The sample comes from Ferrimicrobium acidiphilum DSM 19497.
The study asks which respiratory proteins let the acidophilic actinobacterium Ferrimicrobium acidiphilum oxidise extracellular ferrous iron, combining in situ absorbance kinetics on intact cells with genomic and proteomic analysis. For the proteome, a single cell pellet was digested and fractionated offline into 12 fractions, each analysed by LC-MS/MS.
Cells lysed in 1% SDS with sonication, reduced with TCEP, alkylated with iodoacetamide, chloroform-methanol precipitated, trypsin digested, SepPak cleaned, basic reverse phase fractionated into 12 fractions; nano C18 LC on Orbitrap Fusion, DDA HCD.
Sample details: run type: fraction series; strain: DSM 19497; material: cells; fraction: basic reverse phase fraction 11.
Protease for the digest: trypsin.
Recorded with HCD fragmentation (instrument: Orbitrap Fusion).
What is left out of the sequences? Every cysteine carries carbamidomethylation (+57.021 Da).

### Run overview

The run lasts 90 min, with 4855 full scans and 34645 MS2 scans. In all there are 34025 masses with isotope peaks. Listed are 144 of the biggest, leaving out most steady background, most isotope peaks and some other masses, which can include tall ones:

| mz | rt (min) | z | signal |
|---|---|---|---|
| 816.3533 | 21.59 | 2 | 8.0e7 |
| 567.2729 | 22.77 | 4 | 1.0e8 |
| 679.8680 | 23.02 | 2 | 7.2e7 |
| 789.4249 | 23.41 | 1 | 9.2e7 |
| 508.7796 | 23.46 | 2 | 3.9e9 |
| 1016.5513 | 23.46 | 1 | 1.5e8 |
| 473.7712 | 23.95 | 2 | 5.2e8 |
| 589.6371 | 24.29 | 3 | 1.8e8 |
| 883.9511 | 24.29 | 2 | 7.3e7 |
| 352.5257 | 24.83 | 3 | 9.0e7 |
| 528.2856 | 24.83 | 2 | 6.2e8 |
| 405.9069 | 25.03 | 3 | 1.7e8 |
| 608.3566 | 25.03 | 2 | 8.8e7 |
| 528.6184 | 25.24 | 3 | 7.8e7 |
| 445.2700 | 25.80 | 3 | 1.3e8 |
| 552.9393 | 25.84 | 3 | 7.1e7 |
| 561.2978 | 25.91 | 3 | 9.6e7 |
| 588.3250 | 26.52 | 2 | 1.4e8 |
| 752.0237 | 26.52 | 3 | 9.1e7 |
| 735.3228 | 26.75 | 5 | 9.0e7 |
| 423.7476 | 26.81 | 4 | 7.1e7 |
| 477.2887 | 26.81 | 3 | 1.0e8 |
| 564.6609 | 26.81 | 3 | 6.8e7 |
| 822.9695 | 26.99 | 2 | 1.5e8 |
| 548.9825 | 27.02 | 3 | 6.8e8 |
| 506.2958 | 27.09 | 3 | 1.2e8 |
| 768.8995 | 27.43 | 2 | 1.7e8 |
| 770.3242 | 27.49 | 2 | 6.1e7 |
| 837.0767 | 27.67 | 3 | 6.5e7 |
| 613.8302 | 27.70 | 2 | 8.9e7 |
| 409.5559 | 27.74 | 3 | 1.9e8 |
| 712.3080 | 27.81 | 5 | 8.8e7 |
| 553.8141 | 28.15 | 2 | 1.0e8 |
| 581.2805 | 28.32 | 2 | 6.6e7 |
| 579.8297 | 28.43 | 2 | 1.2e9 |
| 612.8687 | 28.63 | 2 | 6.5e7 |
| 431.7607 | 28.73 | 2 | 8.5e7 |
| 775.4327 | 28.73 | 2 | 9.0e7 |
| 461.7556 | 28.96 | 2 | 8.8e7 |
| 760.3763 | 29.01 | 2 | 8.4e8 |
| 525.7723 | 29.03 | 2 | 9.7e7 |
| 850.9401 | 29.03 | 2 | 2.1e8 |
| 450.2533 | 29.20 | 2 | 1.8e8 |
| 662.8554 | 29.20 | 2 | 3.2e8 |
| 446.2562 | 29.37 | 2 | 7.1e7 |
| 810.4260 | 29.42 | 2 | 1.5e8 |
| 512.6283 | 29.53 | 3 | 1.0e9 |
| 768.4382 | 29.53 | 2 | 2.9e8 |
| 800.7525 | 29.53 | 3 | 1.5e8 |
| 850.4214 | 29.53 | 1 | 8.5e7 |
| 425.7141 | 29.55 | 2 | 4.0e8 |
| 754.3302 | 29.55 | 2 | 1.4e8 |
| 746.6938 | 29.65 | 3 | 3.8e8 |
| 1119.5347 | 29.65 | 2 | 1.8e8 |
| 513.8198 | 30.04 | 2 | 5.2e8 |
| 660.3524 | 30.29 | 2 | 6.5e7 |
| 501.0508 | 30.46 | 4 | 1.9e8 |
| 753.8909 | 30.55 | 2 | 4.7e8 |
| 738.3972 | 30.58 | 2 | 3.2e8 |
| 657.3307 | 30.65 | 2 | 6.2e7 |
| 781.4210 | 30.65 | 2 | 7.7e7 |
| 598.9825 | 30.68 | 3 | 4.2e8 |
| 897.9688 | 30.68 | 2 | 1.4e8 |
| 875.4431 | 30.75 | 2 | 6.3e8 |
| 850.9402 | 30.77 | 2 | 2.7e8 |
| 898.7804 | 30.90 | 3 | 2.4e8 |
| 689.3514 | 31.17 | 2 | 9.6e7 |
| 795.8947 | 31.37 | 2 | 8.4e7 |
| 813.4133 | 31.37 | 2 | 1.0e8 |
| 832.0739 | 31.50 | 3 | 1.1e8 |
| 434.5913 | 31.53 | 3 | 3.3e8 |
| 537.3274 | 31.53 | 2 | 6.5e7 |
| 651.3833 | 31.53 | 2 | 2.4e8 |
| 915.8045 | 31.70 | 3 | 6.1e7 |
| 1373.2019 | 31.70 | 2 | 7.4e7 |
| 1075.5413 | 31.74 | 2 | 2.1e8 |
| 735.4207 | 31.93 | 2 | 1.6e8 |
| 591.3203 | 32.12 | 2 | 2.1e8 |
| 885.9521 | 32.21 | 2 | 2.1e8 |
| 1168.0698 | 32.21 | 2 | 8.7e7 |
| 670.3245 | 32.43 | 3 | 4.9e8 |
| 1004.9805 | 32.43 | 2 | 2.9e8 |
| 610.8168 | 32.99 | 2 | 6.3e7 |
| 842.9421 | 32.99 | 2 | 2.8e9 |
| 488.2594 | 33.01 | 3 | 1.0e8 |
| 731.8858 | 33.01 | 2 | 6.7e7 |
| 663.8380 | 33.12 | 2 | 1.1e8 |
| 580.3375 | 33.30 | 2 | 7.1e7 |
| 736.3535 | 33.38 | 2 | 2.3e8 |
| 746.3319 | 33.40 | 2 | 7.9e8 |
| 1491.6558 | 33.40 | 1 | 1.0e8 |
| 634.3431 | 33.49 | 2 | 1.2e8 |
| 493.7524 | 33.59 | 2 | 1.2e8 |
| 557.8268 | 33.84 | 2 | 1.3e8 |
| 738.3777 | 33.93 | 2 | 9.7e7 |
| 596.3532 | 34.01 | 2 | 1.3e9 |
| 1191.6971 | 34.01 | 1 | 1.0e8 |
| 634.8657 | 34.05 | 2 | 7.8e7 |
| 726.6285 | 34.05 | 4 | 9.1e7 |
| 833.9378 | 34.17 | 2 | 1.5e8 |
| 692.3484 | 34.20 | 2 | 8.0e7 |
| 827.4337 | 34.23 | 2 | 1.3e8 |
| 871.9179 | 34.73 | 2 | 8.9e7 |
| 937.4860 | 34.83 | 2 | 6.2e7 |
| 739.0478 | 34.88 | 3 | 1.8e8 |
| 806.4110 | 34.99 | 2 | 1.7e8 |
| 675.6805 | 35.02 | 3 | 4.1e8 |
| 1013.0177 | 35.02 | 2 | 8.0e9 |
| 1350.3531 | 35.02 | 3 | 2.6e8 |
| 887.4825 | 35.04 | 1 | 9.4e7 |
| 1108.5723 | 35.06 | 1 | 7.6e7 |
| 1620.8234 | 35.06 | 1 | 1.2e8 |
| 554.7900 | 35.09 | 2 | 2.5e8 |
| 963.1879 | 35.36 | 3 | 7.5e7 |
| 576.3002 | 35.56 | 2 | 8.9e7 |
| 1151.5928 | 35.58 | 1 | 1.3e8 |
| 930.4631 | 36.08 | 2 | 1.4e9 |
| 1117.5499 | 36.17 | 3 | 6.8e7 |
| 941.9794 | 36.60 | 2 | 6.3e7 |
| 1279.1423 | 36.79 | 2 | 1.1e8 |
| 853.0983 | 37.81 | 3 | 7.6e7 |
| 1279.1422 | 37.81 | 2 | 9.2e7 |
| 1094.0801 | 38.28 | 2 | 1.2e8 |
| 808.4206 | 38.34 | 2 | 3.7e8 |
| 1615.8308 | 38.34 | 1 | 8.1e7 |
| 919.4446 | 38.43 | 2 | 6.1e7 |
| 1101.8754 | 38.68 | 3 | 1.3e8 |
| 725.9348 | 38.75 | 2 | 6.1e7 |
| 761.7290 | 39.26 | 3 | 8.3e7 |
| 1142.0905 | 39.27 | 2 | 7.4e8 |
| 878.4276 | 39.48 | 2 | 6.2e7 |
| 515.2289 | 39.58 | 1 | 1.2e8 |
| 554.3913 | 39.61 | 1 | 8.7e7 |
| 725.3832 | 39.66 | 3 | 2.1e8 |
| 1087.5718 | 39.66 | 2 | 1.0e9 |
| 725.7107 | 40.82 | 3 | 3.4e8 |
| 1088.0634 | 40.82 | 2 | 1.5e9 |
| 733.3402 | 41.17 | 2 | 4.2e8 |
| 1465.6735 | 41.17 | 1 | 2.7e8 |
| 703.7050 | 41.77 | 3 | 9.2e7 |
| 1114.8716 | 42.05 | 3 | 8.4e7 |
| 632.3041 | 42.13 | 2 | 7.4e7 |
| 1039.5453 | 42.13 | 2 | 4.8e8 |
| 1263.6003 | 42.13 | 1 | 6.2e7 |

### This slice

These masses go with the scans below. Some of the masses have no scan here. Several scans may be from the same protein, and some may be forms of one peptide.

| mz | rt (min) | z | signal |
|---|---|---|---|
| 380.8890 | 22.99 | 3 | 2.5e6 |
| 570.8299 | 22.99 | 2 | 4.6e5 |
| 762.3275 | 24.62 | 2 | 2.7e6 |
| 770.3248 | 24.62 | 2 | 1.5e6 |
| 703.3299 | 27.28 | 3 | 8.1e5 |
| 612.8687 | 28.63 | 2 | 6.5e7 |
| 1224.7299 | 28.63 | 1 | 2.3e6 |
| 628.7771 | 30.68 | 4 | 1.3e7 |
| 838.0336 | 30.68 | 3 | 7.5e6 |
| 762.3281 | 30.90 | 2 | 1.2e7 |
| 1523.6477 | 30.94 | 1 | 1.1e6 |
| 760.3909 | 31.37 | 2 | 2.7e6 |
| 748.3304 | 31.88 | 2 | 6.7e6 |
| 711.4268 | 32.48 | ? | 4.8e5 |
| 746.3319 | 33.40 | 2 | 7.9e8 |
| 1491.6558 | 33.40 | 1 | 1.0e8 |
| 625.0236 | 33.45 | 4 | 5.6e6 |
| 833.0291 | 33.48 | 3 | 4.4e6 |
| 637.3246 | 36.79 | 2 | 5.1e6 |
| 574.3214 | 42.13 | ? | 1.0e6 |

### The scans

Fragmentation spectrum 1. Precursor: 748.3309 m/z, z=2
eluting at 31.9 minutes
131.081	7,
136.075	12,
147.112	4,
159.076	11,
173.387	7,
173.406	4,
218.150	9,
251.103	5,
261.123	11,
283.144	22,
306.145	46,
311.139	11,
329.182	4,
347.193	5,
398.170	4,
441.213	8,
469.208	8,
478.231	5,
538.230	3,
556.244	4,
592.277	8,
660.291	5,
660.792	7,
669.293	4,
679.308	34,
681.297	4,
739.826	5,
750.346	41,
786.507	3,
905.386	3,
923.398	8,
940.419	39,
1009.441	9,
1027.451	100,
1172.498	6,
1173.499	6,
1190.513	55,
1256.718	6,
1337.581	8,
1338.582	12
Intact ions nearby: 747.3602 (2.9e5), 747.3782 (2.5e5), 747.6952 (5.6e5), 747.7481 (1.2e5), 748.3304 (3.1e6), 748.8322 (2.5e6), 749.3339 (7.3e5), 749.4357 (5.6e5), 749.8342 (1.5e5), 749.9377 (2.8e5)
Peptide call: SAFYSW[Trp->Kynurenin]ASNMEAK
Confidence: 90%
Other contenders: n/a
From: cytochrome-c oxidase (ctaC2, A0A0D8FR91)
Matched peaks: 131.08 = a2+; 136.08 = immonium Y; 147.11 = y1+; 159.08 = b2+; 218.15 = y2+; 251.10 = YS internal; 283.14 = FY-CO internal; 306.15 = b3+; 311.14 = FY internal; 329.18 = y3-H2O+; 347.19 = y3+; 398.17 = FYS internal; 441.21 = a4+; 469.21 = b4+; 478.23 = y4+; 538.23 = b5-H2O+; 556.24 = b5+; 592.28 = y5+; 660.29 = y11-H2O++; 660.79 = y11-H2O++ iso1; 669.29 = y11++; 679.31 = y6+; 750.35 = y7+; 923.40 = y8-NH3+; 940.42 = y8+; 1009.44 = y9-H2O+; 1027.45 = y9+; 1172.50 = y10-H2O+; 1173.50 = y10-H2O+ iso1; 1190.51 = y10+; 1337.58 = y11+; 1338.58 = y11+ iso1

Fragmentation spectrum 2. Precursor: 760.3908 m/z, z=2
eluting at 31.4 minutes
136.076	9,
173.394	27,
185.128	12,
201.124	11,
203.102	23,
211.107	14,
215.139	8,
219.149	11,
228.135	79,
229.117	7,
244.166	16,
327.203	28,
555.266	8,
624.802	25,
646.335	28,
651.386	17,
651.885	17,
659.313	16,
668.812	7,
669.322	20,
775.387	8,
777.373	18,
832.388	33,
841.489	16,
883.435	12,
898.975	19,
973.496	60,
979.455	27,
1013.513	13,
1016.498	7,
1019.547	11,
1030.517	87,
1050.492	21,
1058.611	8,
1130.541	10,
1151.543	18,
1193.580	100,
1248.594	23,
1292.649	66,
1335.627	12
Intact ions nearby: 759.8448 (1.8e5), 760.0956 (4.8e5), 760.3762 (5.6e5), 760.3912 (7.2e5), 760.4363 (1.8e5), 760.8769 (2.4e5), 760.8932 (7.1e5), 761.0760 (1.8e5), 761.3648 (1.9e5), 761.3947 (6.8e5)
Peptide call: VQVYGPVMPNPYR
Confidence: 99%
Other contenders: n/a
From: Bacterial membrane protein YfhO (FEAC_09650, A0A0D8FVE5)
Matched peaks: 136.08 = immonium Y; 211.11 = b2-NH3+; 228.14 = b2+; 327.20 = b3+; 646.34 = y5+; 777.37 = y6+; 973.50 = y8+; 1030.52 = y9+; 1193.58 = y10+; 1292.65 = y11+

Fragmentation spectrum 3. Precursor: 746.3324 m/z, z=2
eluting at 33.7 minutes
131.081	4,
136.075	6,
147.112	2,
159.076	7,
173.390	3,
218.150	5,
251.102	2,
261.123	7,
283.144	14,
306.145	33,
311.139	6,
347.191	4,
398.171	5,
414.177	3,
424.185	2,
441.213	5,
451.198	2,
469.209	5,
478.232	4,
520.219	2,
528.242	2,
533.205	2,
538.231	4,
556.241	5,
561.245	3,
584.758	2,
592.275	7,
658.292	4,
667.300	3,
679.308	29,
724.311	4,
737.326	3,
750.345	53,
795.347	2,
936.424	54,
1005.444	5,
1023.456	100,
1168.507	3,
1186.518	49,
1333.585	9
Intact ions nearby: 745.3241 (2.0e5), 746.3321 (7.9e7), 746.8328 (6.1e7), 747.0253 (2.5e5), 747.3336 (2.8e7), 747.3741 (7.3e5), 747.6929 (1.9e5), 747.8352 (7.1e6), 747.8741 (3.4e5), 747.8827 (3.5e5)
Against scan 1, this peptide measures about 4.00 Da lighter. Recurring here: scan 1's b5+, y1+, y2+, y3+, y4+, y5+, y6+ and y7+. Moved by the same mass, divided by the ion's charge: scan 1's y8+ to 936.42, y9+ to 1023.46, y10+ to 1186.52, y11+ to 1333.59, y11++ to 667.30.
Peptide call: SAFYSWASNMEAK
Confidence: 99%
Other contenders: n/a
From: cytochrome-c oxidase (ctaC2, A0A0D8FR91)
Matched peaks: 131.08 = a2+; 136.08 = immonium Y; 147.11 = y1+; 159.08 = b2+; 218.15 = y2+; 251.10 = YS internal; 283.14 = FY-CO internal; 306.15 = b3+; 311.14 = FY internal; 347.19 = y3+; 398.17 = FYS internal; 441.21 = a4+; 451.20 = b4-H2O+; 469.21 = b4+; 478.23 = y4+; 528.24 = a5+; 538.23 = b5-H2O+; 556.24 = b5+; 584.76 = y10-H2O++; 592.28 = y5+; 658.29 = y11-H2O++; 667.30 = y11++; 679.31 = y6+; 724.31 = b6-H2O+; 737.33 = p-H2O++; 750.35 = y7+; 795.35 = b7-H2O+; 936.42 = y8+; 1005.44 = y9-H2O+; 1023.46 = y9+; 1168.51 = y10-H2O+; 1186.52 = y10+; 1333.59 = y11+

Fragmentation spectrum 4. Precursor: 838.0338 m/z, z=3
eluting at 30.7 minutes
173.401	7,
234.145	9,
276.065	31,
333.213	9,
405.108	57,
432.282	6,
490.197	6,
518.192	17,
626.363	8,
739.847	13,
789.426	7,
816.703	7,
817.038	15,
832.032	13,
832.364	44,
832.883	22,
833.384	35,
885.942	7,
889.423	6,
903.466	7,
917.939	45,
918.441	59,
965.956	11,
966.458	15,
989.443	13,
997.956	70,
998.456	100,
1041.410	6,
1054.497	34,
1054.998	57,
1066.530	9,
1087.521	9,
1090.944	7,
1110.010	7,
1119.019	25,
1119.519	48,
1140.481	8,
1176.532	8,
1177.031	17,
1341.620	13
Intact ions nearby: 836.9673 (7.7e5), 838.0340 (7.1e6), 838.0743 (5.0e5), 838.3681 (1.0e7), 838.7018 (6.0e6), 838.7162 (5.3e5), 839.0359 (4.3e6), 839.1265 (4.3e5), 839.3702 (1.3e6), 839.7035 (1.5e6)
Peptide call: CDELCGIWHGAM[Oxidation]YNYGHVVSK
Confidence: 99%
Other contenders: n/a
From: cytochrome-c oxidase (ctaC2, A0A0D8FR91)
Matched peaks: 234.15 = y2+; 276.07 = b2+; 333.21 = y3+; 405.11 = b3+; 432.28 = y4+; 490.20 = a4+; 518.19 = b4+; 626.36 = y6+; 739.85 = y13++; 789.43 = y7+; 816.70 = p-CH4SO+++; 817.04 = p-CH4SO+++ iso1; 832.03 = p-H2O+++; 832.36 = p-NH3+++; 832.88 = y14++; 833.38 = y14++ iso1; 885.94 = y16-CH4SO++; 889.42 = y15++; 903.47 = y8+; 917.94 = y16++; 918.44 = y16++ iso1; 965.96 = y17-CH4SO++; 966.46 = y17-CH4SO++ iso1; 989.44 = y17-NH3++; 997.96 = y17++; 998.46 = y17++ iso1; 1054.50 = y18++; 1055.00 = y18++ iso1; 1066.53 = y9+; 1110.01 = y19-H2O++; 1119.02 = y19++; 1119.52 = y19++ iso1; 1176.53 = y20++; 1177.03 = y20++ iso1; 1341.62 = y12+

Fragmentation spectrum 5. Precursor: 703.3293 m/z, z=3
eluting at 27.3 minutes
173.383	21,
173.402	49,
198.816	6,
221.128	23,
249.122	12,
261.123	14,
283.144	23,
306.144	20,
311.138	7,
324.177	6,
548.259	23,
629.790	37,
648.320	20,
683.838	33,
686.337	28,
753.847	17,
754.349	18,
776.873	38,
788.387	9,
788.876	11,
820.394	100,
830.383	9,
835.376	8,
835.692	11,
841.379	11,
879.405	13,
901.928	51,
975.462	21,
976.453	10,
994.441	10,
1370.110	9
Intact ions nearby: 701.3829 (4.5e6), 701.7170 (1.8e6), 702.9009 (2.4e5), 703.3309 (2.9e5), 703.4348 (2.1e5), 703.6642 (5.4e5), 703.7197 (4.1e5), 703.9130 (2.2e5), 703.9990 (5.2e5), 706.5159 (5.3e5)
Peptide call: SAFYSWASNM[Oxidation]EAKNASVTK
Confidence: 90%
Other contenders: n/a
From: cytochrome-c oxidase (ctaC2, A0A0D8FR91)
Matched peaks: 283.14 = FY-CO internal; 306.14 = b3+; 311.14 = FY internal; 648.32 = y12++; 683.84 = y13++; 776.87 = y14++; 820.39 = y15++; 901.93 = y16++; 975.46 = y17++

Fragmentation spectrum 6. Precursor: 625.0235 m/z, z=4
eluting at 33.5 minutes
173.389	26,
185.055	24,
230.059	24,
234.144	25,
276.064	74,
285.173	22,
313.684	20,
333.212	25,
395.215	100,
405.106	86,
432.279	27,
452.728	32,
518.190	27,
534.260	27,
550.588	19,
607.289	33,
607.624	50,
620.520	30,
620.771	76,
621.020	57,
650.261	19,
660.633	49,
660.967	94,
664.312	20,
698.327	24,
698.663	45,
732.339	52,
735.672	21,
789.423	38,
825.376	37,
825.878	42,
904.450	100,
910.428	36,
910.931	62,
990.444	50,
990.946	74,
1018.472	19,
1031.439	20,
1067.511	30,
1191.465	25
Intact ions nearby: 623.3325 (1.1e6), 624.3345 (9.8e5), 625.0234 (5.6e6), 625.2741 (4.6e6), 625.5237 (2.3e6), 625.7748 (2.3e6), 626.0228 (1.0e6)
Against scan 4, this peptide measures about 15.01 Da lighter. The peaks in common include scan 4's b2+, b3+, b4+, y2+, y3+, y4+ and y7+. Shifted by that mass, divided by the ion's charge: that scan's y13++ to 732.34, y14++ to 825.38, y16++ to 910.43, y17++ to 990.44.
Peptide call: CDELCGIWHGAMYN[Deamidated]YGHVVSK
Confidence: 99%
Other contenders: n/a
From: cytochrome-c oxidase (ctaC2, A0A0D8FR91)
Matched peaks: 234.14 = y2+; 276.06 = b2+; 285.17 = y5++; 313.68 = y6++; 333.21 = y3+; 395.22 = y7++; 405.11 = b3+; 432.28 = y4+; 452.73 = y8++; 518.19 = b4+; 534.26 = y9++; 550.59 = y14+++; 607.29 = y16+++; 607.62 = y16+++ iso1; 620.52 = p-H2O++++; 620.77 = p-NH3++++; 621.02 = p-NH3++++ iso1; 650.26 = b11++; 660.63 = y17+++; 660.97 = y17+++ iso1; 698.33 = y18+++; 698.66 = y18+++ iso1; 732.34 = y13++; 789.42 = y7+; 825.38 = y14++; 825.88 = y14++ iso1; 904.45 = y8+; 910.43 = y16++; 910.93 = y16++ iso1; 990.44 = y17++; 990.95 = y17++ iso1; 1067.51 = y9+

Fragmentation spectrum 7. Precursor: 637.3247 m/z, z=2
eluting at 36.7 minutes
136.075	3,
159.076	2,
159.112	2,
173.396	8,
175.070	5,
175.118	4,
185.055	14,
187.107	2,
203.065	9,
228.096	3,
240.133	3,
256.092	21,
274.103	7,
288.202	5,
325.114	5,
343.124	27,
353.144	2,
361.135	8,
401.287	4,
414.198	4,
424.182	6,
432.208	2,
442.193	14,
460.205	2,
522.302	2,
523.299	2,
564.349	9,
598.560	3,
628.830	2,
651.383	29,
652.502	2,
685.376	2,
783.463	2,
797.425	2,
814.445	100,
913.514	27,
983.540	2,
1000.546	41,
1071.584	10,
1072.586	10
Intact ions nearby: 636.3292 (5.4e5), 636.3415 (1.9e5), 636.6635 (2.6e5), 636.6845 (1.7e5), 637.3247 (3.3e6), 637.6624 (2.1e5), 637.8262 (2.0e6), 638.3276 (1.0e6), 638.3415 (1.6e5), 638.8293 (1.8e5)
Peptide call: DSASVYSYLLR
Confidence: 99%
Other contenders: n/a
From: Bacterial membrane protein YfhO (FEAC_09650, A0A0D8FVE5)
Matched peaks: 136.08 = immonium Y; 159.08 = SA internal; 159.11 = SV-CO internal; 175.07 = a2+; 175.12 = y1+; 185.06 = b2-H2O+; 187.11 = SV internal; 203.07 = b2+; 256.09 = b3-H2O+; 274.10 = b3+; 288.20 = y2+; 343.12 = b4-H2O+; 361.14 = b4+; 401.29 = y3+; 432.21 = a5+; 442.19 = b5-H2O+; 460.21 = b5+; 564.35 = y4+; 651.38 = y5+; 797.43 = y6-NH3+; 814.45 = y6+; 913.51 = y7+; 1000.55 = y8+; 1071.58 = y9+; 1072.59 = y9+ iso1

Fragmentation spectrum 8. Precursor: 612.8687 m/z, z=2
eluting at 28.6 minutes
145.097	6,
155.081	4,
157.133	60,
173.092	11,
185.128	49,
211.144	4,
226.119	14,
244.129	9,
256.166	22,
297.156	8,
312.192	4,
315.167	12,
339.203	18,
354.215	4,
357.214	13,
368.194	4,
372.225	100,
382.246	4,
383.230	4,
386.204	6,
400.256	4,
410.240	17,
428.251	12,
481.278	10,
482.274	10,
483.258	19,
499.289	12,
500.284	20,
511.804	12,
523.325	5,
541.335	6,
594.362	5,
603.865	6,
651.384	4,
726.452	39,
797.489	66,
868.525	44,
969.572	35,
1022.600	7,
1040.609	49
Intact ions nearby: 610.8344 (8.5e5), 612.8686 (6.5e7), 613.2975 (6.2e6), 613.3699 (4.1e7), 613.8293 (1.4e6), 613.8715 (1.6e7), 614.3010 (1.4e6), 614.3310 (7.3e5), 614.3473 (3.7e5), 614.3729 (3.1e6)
Peptide call: AIATAALLQPGAK
Confidence: 99%
Other contenders: n/a
From: Regulator of SigK (FEAC_06470, A0A0D8FW66)
Matched peaks: 145.10 = AT-CO internal; 155.08 = PG internal; 157.13 = a2+; 173.09 = AT internal; 185.13 = b2+; 226.12 = QP internal; 244.13 = ATA internal; 256.17 = b3+; 315.17 = ATAA internal; 339.20 = b4-H2O+; 354.22 = y4-H2O+; 357.21 = b4+; 372.23 = y4+; 400.26 = a5+; 410.24 = b5-H2O+; 428.25 = b5+; 481.28 = b6-H2O+; 483.26 = y5-NH3+; 499.29 = b6+; 500.28 = y5+; 511.80 = y11-H2O++; 594.36 = b7-H2O+; 603.87 = p-H2O++; 726.45 = y7+; 797.49 = y8+; 868.53 = y9+; 969.57 = y10+; 1022.60 = y11-H2O+; 1040.61 = y11+

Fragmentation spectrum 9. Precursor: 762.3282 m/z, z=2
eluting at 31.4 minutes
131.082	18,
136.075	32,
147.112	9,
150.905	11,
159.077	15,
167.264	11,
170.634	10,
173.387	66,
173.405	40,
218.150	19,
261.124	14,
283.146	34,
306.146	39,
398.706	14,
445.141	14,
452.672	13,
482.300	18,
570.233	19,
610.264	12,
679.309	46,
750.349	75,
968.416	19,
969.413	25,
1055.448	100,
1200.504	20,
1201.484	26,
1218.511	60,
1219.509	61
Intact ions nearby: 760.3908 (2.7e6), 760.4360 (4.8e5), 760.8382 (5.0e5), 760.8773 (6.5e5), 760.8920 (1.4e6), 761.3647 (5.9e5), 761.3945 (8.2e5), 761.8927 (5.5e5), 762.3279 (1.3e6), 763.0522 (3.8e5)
Against scan 3, this peptide measures about 31.99 Da heavier. Shared peaks include scan 3's b2+, b3+, y1+, y2+, y6+ and y7+. Moved by the same mass: that scan's y8+ to 968.42, y9+ to 1055.45, y10+ to 1218.51.
Peptide call: SAFYSW[Dioxidation]ASNMEAK
Confidence: 90%
Other contenders: n/a
From: cytochrome-c oxidase (ctaC2, A0A0D8FR91)
Matched peaks: 131.08 = a2+; 136.08 = immonium Y; 147.11 = y1+; 159.08 = b2+; 218.15 = y2+; 306.15 = b3+; 679.31 = y6+; 750.35 = y7+; 968.42 = y8+; 1055.45 = y9+; 1200.50 = y10-H2O+; 1201.48 = y10-NH3+; 1218.51 = y10+; 1219.51 = y10+ iso1

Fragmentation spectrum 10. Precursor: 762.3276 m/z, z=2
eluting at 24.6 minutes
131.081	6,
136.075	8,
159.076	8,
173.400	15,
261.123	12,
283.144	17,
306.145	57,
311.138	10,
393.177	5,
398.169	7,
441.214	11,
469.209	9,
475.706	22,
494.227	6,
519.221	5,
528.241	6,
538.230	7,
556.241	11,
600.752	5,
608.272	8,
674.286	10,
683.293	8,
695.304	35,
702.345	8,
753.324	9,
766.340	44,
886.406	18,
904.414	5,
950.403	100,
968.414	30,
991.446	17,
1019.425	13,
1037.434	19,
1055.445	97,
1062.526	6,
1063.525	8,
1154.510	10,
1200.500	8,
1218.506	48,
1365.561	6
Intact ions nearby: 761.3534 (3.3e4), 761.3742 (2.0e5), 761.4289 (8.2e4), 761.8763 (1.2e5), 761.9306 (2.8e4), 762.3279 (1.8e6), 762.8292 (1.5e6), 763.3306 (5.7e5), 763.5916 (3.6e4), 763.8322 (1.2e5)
Compared with scan 3, this peptide measures about 31.99 Da heavier. The peaks in common include scan 3's b2+, b3+, b4+ and b5+. Shifted by that mass, divided by the ion's charge: that scan's y8+ to 968.41, y9+ to 1055.45, y10+ to 1218.51, y11++ to 683.29.
Peptide call: SAFYSW[Oxidation]ASNM[Oxidation]EAK
Confidence: 90%
Other contenders: n/a
From: cytochrome-c oxidase (ctaC2, A0A0D8FR91)
Matched peaks: 131.08 = a2+; 136.08 = immonium Y; 159.08 = b2+; 283.14 = FY-CO internal; 306.15 = b3+; 311.14 = FY internal; 398.17 = FYS internal; 441.21 = a4+; 469.21 = b4+; 475.71 = y8-H2O++; 494.23 = y4+; 519.22 = y9-H2O++; 528.24 = a5+; 538.23 = b5-H2O+; 556.24 = b5+; 600.75 = y10-H2O++; 608.27 = y5+; 674.29 = y11-H2O++; 683.29 = y11++; 695.30 = y6+; 702.35 = y7-CH4SO+; 753.32 = p-H2O++; 766.34 = y7+; 904.41 = y8-CH4SO+; 950.40 = y8-H2O+; 968.41 = y8+; 991.45 = y9-CH4SO+; 1037.43 = y9-H2O+; 1055.45 = y9+; 1154.51 = y10-CH4SO+; 1200.50 = y10-H2O+; 1218.51 = y10+

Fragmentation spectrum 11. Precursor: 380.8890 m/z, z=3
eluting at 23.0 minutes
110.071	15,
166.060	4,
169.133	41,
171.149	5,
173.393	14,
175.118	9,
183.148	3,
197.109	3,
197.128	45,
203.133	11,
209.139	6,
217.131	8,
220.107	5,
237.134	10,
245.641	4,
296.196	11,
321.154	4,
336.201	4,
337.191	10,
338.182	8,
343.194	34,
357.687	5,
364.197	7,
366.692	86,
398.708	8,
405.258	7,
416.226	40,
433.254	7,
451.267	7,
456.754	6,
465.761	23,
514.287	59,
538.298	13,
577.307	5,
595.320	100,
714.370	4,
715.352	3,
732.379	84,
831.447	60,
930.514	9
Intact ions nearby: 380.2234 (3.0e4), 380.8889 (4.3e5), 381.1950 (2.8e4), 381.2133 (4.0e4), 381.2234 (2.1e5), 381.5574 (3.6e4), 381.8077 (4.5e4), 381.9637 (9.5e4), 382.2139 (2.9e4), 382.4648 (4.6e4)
Peptide call: IPVVHGSIYR
Confidence: 99%
Other contenders: n/a
From: Putative adenylyltransferase/sulfurtransferase MoeZ (moeZ, A0A0D8FYZ0)
Matched peaks: 110.07 = immonium H; 169.13 = PV-CO internal; 175.12 = y1+; 183.15 = a2+; 197.13 = PV internal; 209.14 = VH-CO internal; 237.13 = VH internal; 296.20 = PVV internal; 321.15 = y2-NH3+; 336.20 = VVH internal; 338.18 = y2+; 343.19 = y9+++; 357.69 = y6-H2O++; 366.69 = y6++; 416.23 = y7++; 433.25 = y3-H2O+; 451.27 = y3+; 456.75 = y8-H2O++; 465.76 = y8++; 514.29 = y9++; 538.30 = y4+; 577.31 = y5-H2O+; 595.32 = y5+; 714.37 = y6-H2O+; 715.35 = y6-NH3+; 732.38 = y6+; 831.45 = y7+; 930.51 = y8+

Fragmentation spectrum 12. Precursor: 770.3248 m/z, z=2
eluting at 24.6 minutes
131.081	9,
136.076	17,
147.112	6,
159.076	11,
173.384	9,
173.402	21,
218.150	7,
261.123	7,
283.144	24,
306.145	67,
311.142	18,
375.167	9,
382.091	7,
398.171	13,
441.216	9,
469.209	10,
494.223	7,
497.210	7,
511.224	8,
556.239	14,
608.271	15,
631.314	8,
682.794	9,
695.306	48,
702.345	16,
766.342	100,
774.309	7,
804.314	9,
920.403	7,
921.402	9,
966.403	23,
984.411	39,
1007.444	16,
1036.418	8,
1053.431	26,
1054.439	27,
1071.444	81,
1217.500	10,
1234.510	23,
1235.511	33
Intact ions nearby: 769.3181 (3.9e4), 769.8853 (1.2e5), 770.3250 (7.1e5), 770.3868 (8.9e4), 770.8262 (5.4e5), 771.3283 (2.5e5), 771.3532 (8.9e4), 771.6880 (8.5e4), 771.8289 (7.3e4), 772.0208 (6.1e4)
Compared with scan 9, this peptide measures about 15.99 Da heavier. Recurring here: that scan's b2+, b3+, y1+ and y2+. Shifted by that mass: that scan's y6+ to 695.31, y7+ to 766.34, y8+ to 984.41, y9+ to 1071.44, y10+ to 1234.51.
Peptide call: SAFYSW[Dioxidation]ASNM[Oxidation]EAK
Confidence: 90%
Other contenders: n/a
From: cytochrome-c oxidase (ctaC2, A0A0D8FR91)
Matched peaks: 131.08 = a2+; 136.08 = immonium Y; 147.11 = y1+; 159.08 = b2+; 218.15 = y2+; 283.14 = FY-CO internal; 306.15 = b3+; 311.14 = FY internal; 398.17 = FYS internal; 441.22 = a4+; 469.21 = b4+; 494.22 = y4+; 556.24 = b5+; 608.27 = y5+; 695.31 = y6+; 702.35 = y7-CH4SO+; 766.34 = y7+; 774.31 = b6+; 966.40 = y8-H2O+; 984.41 = y8+; 1007.44 = y9-CH4SO+; 1053.43 = y9-H2O+; 1054.44 = y9-H2O+ iso1; 1071.44 = y9+; 1234.51 = y10+; 1235.51 = y10+ iso1

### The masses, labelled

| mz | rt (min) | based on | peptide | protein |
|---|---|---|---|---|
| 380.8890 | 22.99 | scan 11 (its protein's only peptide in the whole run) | IPVVHGSIYR | moeZ (rests on one peptide) |
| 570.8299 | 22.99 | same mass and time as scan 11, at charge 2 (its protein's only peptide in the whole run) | IPVVHGSIYR | moeZ (rests on one peptide) |
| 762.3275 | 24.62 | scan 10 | SAFYSW[Oxidation]ASNM[Oxidation]EAK | ctaC2 |
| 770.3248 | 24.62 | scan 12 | SAFYSW[Dioxidation]ASNM[Oxidation]EAK | ctaC2 |
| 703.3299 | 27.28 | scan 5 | SAFYSWASNM[Oxidation]EAKNASVTK | ctaC2 |
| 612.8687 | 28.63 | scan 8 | AIATAALLQPGAK | Regulator of SigK (A0A0D8FW66) |
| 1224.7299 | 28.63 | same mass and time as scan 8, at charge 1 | AIATAALLQPGAK | Regulator of SigK (A0A0D8FW66) |
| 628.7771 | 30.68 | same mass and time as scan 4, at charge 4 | CDELCGIWHGAM[Oxidation]YNYGHVVSK | ctaC2 |
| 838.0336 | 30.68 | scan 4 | CDELCGIWHGAM[Oxidation]YNYGHVVSK | ctaC2 |
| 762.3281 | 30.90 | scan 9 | SAFYSW[Dioxidation]ASNMEAK | ctaC2 |
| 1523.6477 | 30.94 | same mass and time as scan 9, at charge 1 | SAFYSW[Dioxidation]ASNMEAK | ctaC2 |
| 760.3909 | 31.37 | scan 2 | VQVYGPVMPNPYR | Bacterial membrane protein YfhO (A0A0D8FVE5) |
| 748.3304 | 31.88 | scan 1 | SAFYSW[Trp->Kynurenin]ASNMEAK | ctaC2 |
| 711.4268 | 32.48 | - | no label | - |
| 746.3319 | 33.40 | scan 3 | SAFYSWASNMEAK | ctaC2 |
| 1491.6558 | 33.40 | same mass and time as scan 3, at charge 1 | SAFYSWASNMEAK | ctaC2 |
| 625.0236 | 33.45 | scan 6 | CDELCGIWHGAMYN[Deamidated]YGHVVSK | ctaC2 |
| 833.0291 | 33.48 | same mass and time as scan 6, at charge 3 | CDELCGIWHGAMYN[Deamidated]YGHVVSK | ctaC2 |
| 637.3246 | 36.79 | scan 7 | DSASVYSYLLR | Bacterial membrane protein YfhO (A0A0D8FVE5) |
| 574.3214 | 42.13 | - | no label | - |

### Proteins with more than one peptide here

- Scans 1, 3, 4, 5, 6, 9, 10 and 12: 3 peptides of cytochrome-c oxidase (ctaC2, A0A0D8FR91). These scans cover residues 233-272 of its 305 residues.
- Scans 2 and 7: 2 peptides of Bacterial membrane protein YfhO (FEAC_09650, A0A0D8FVE5). These scans cover residues 527-539 and 631-641 of its 816 residues.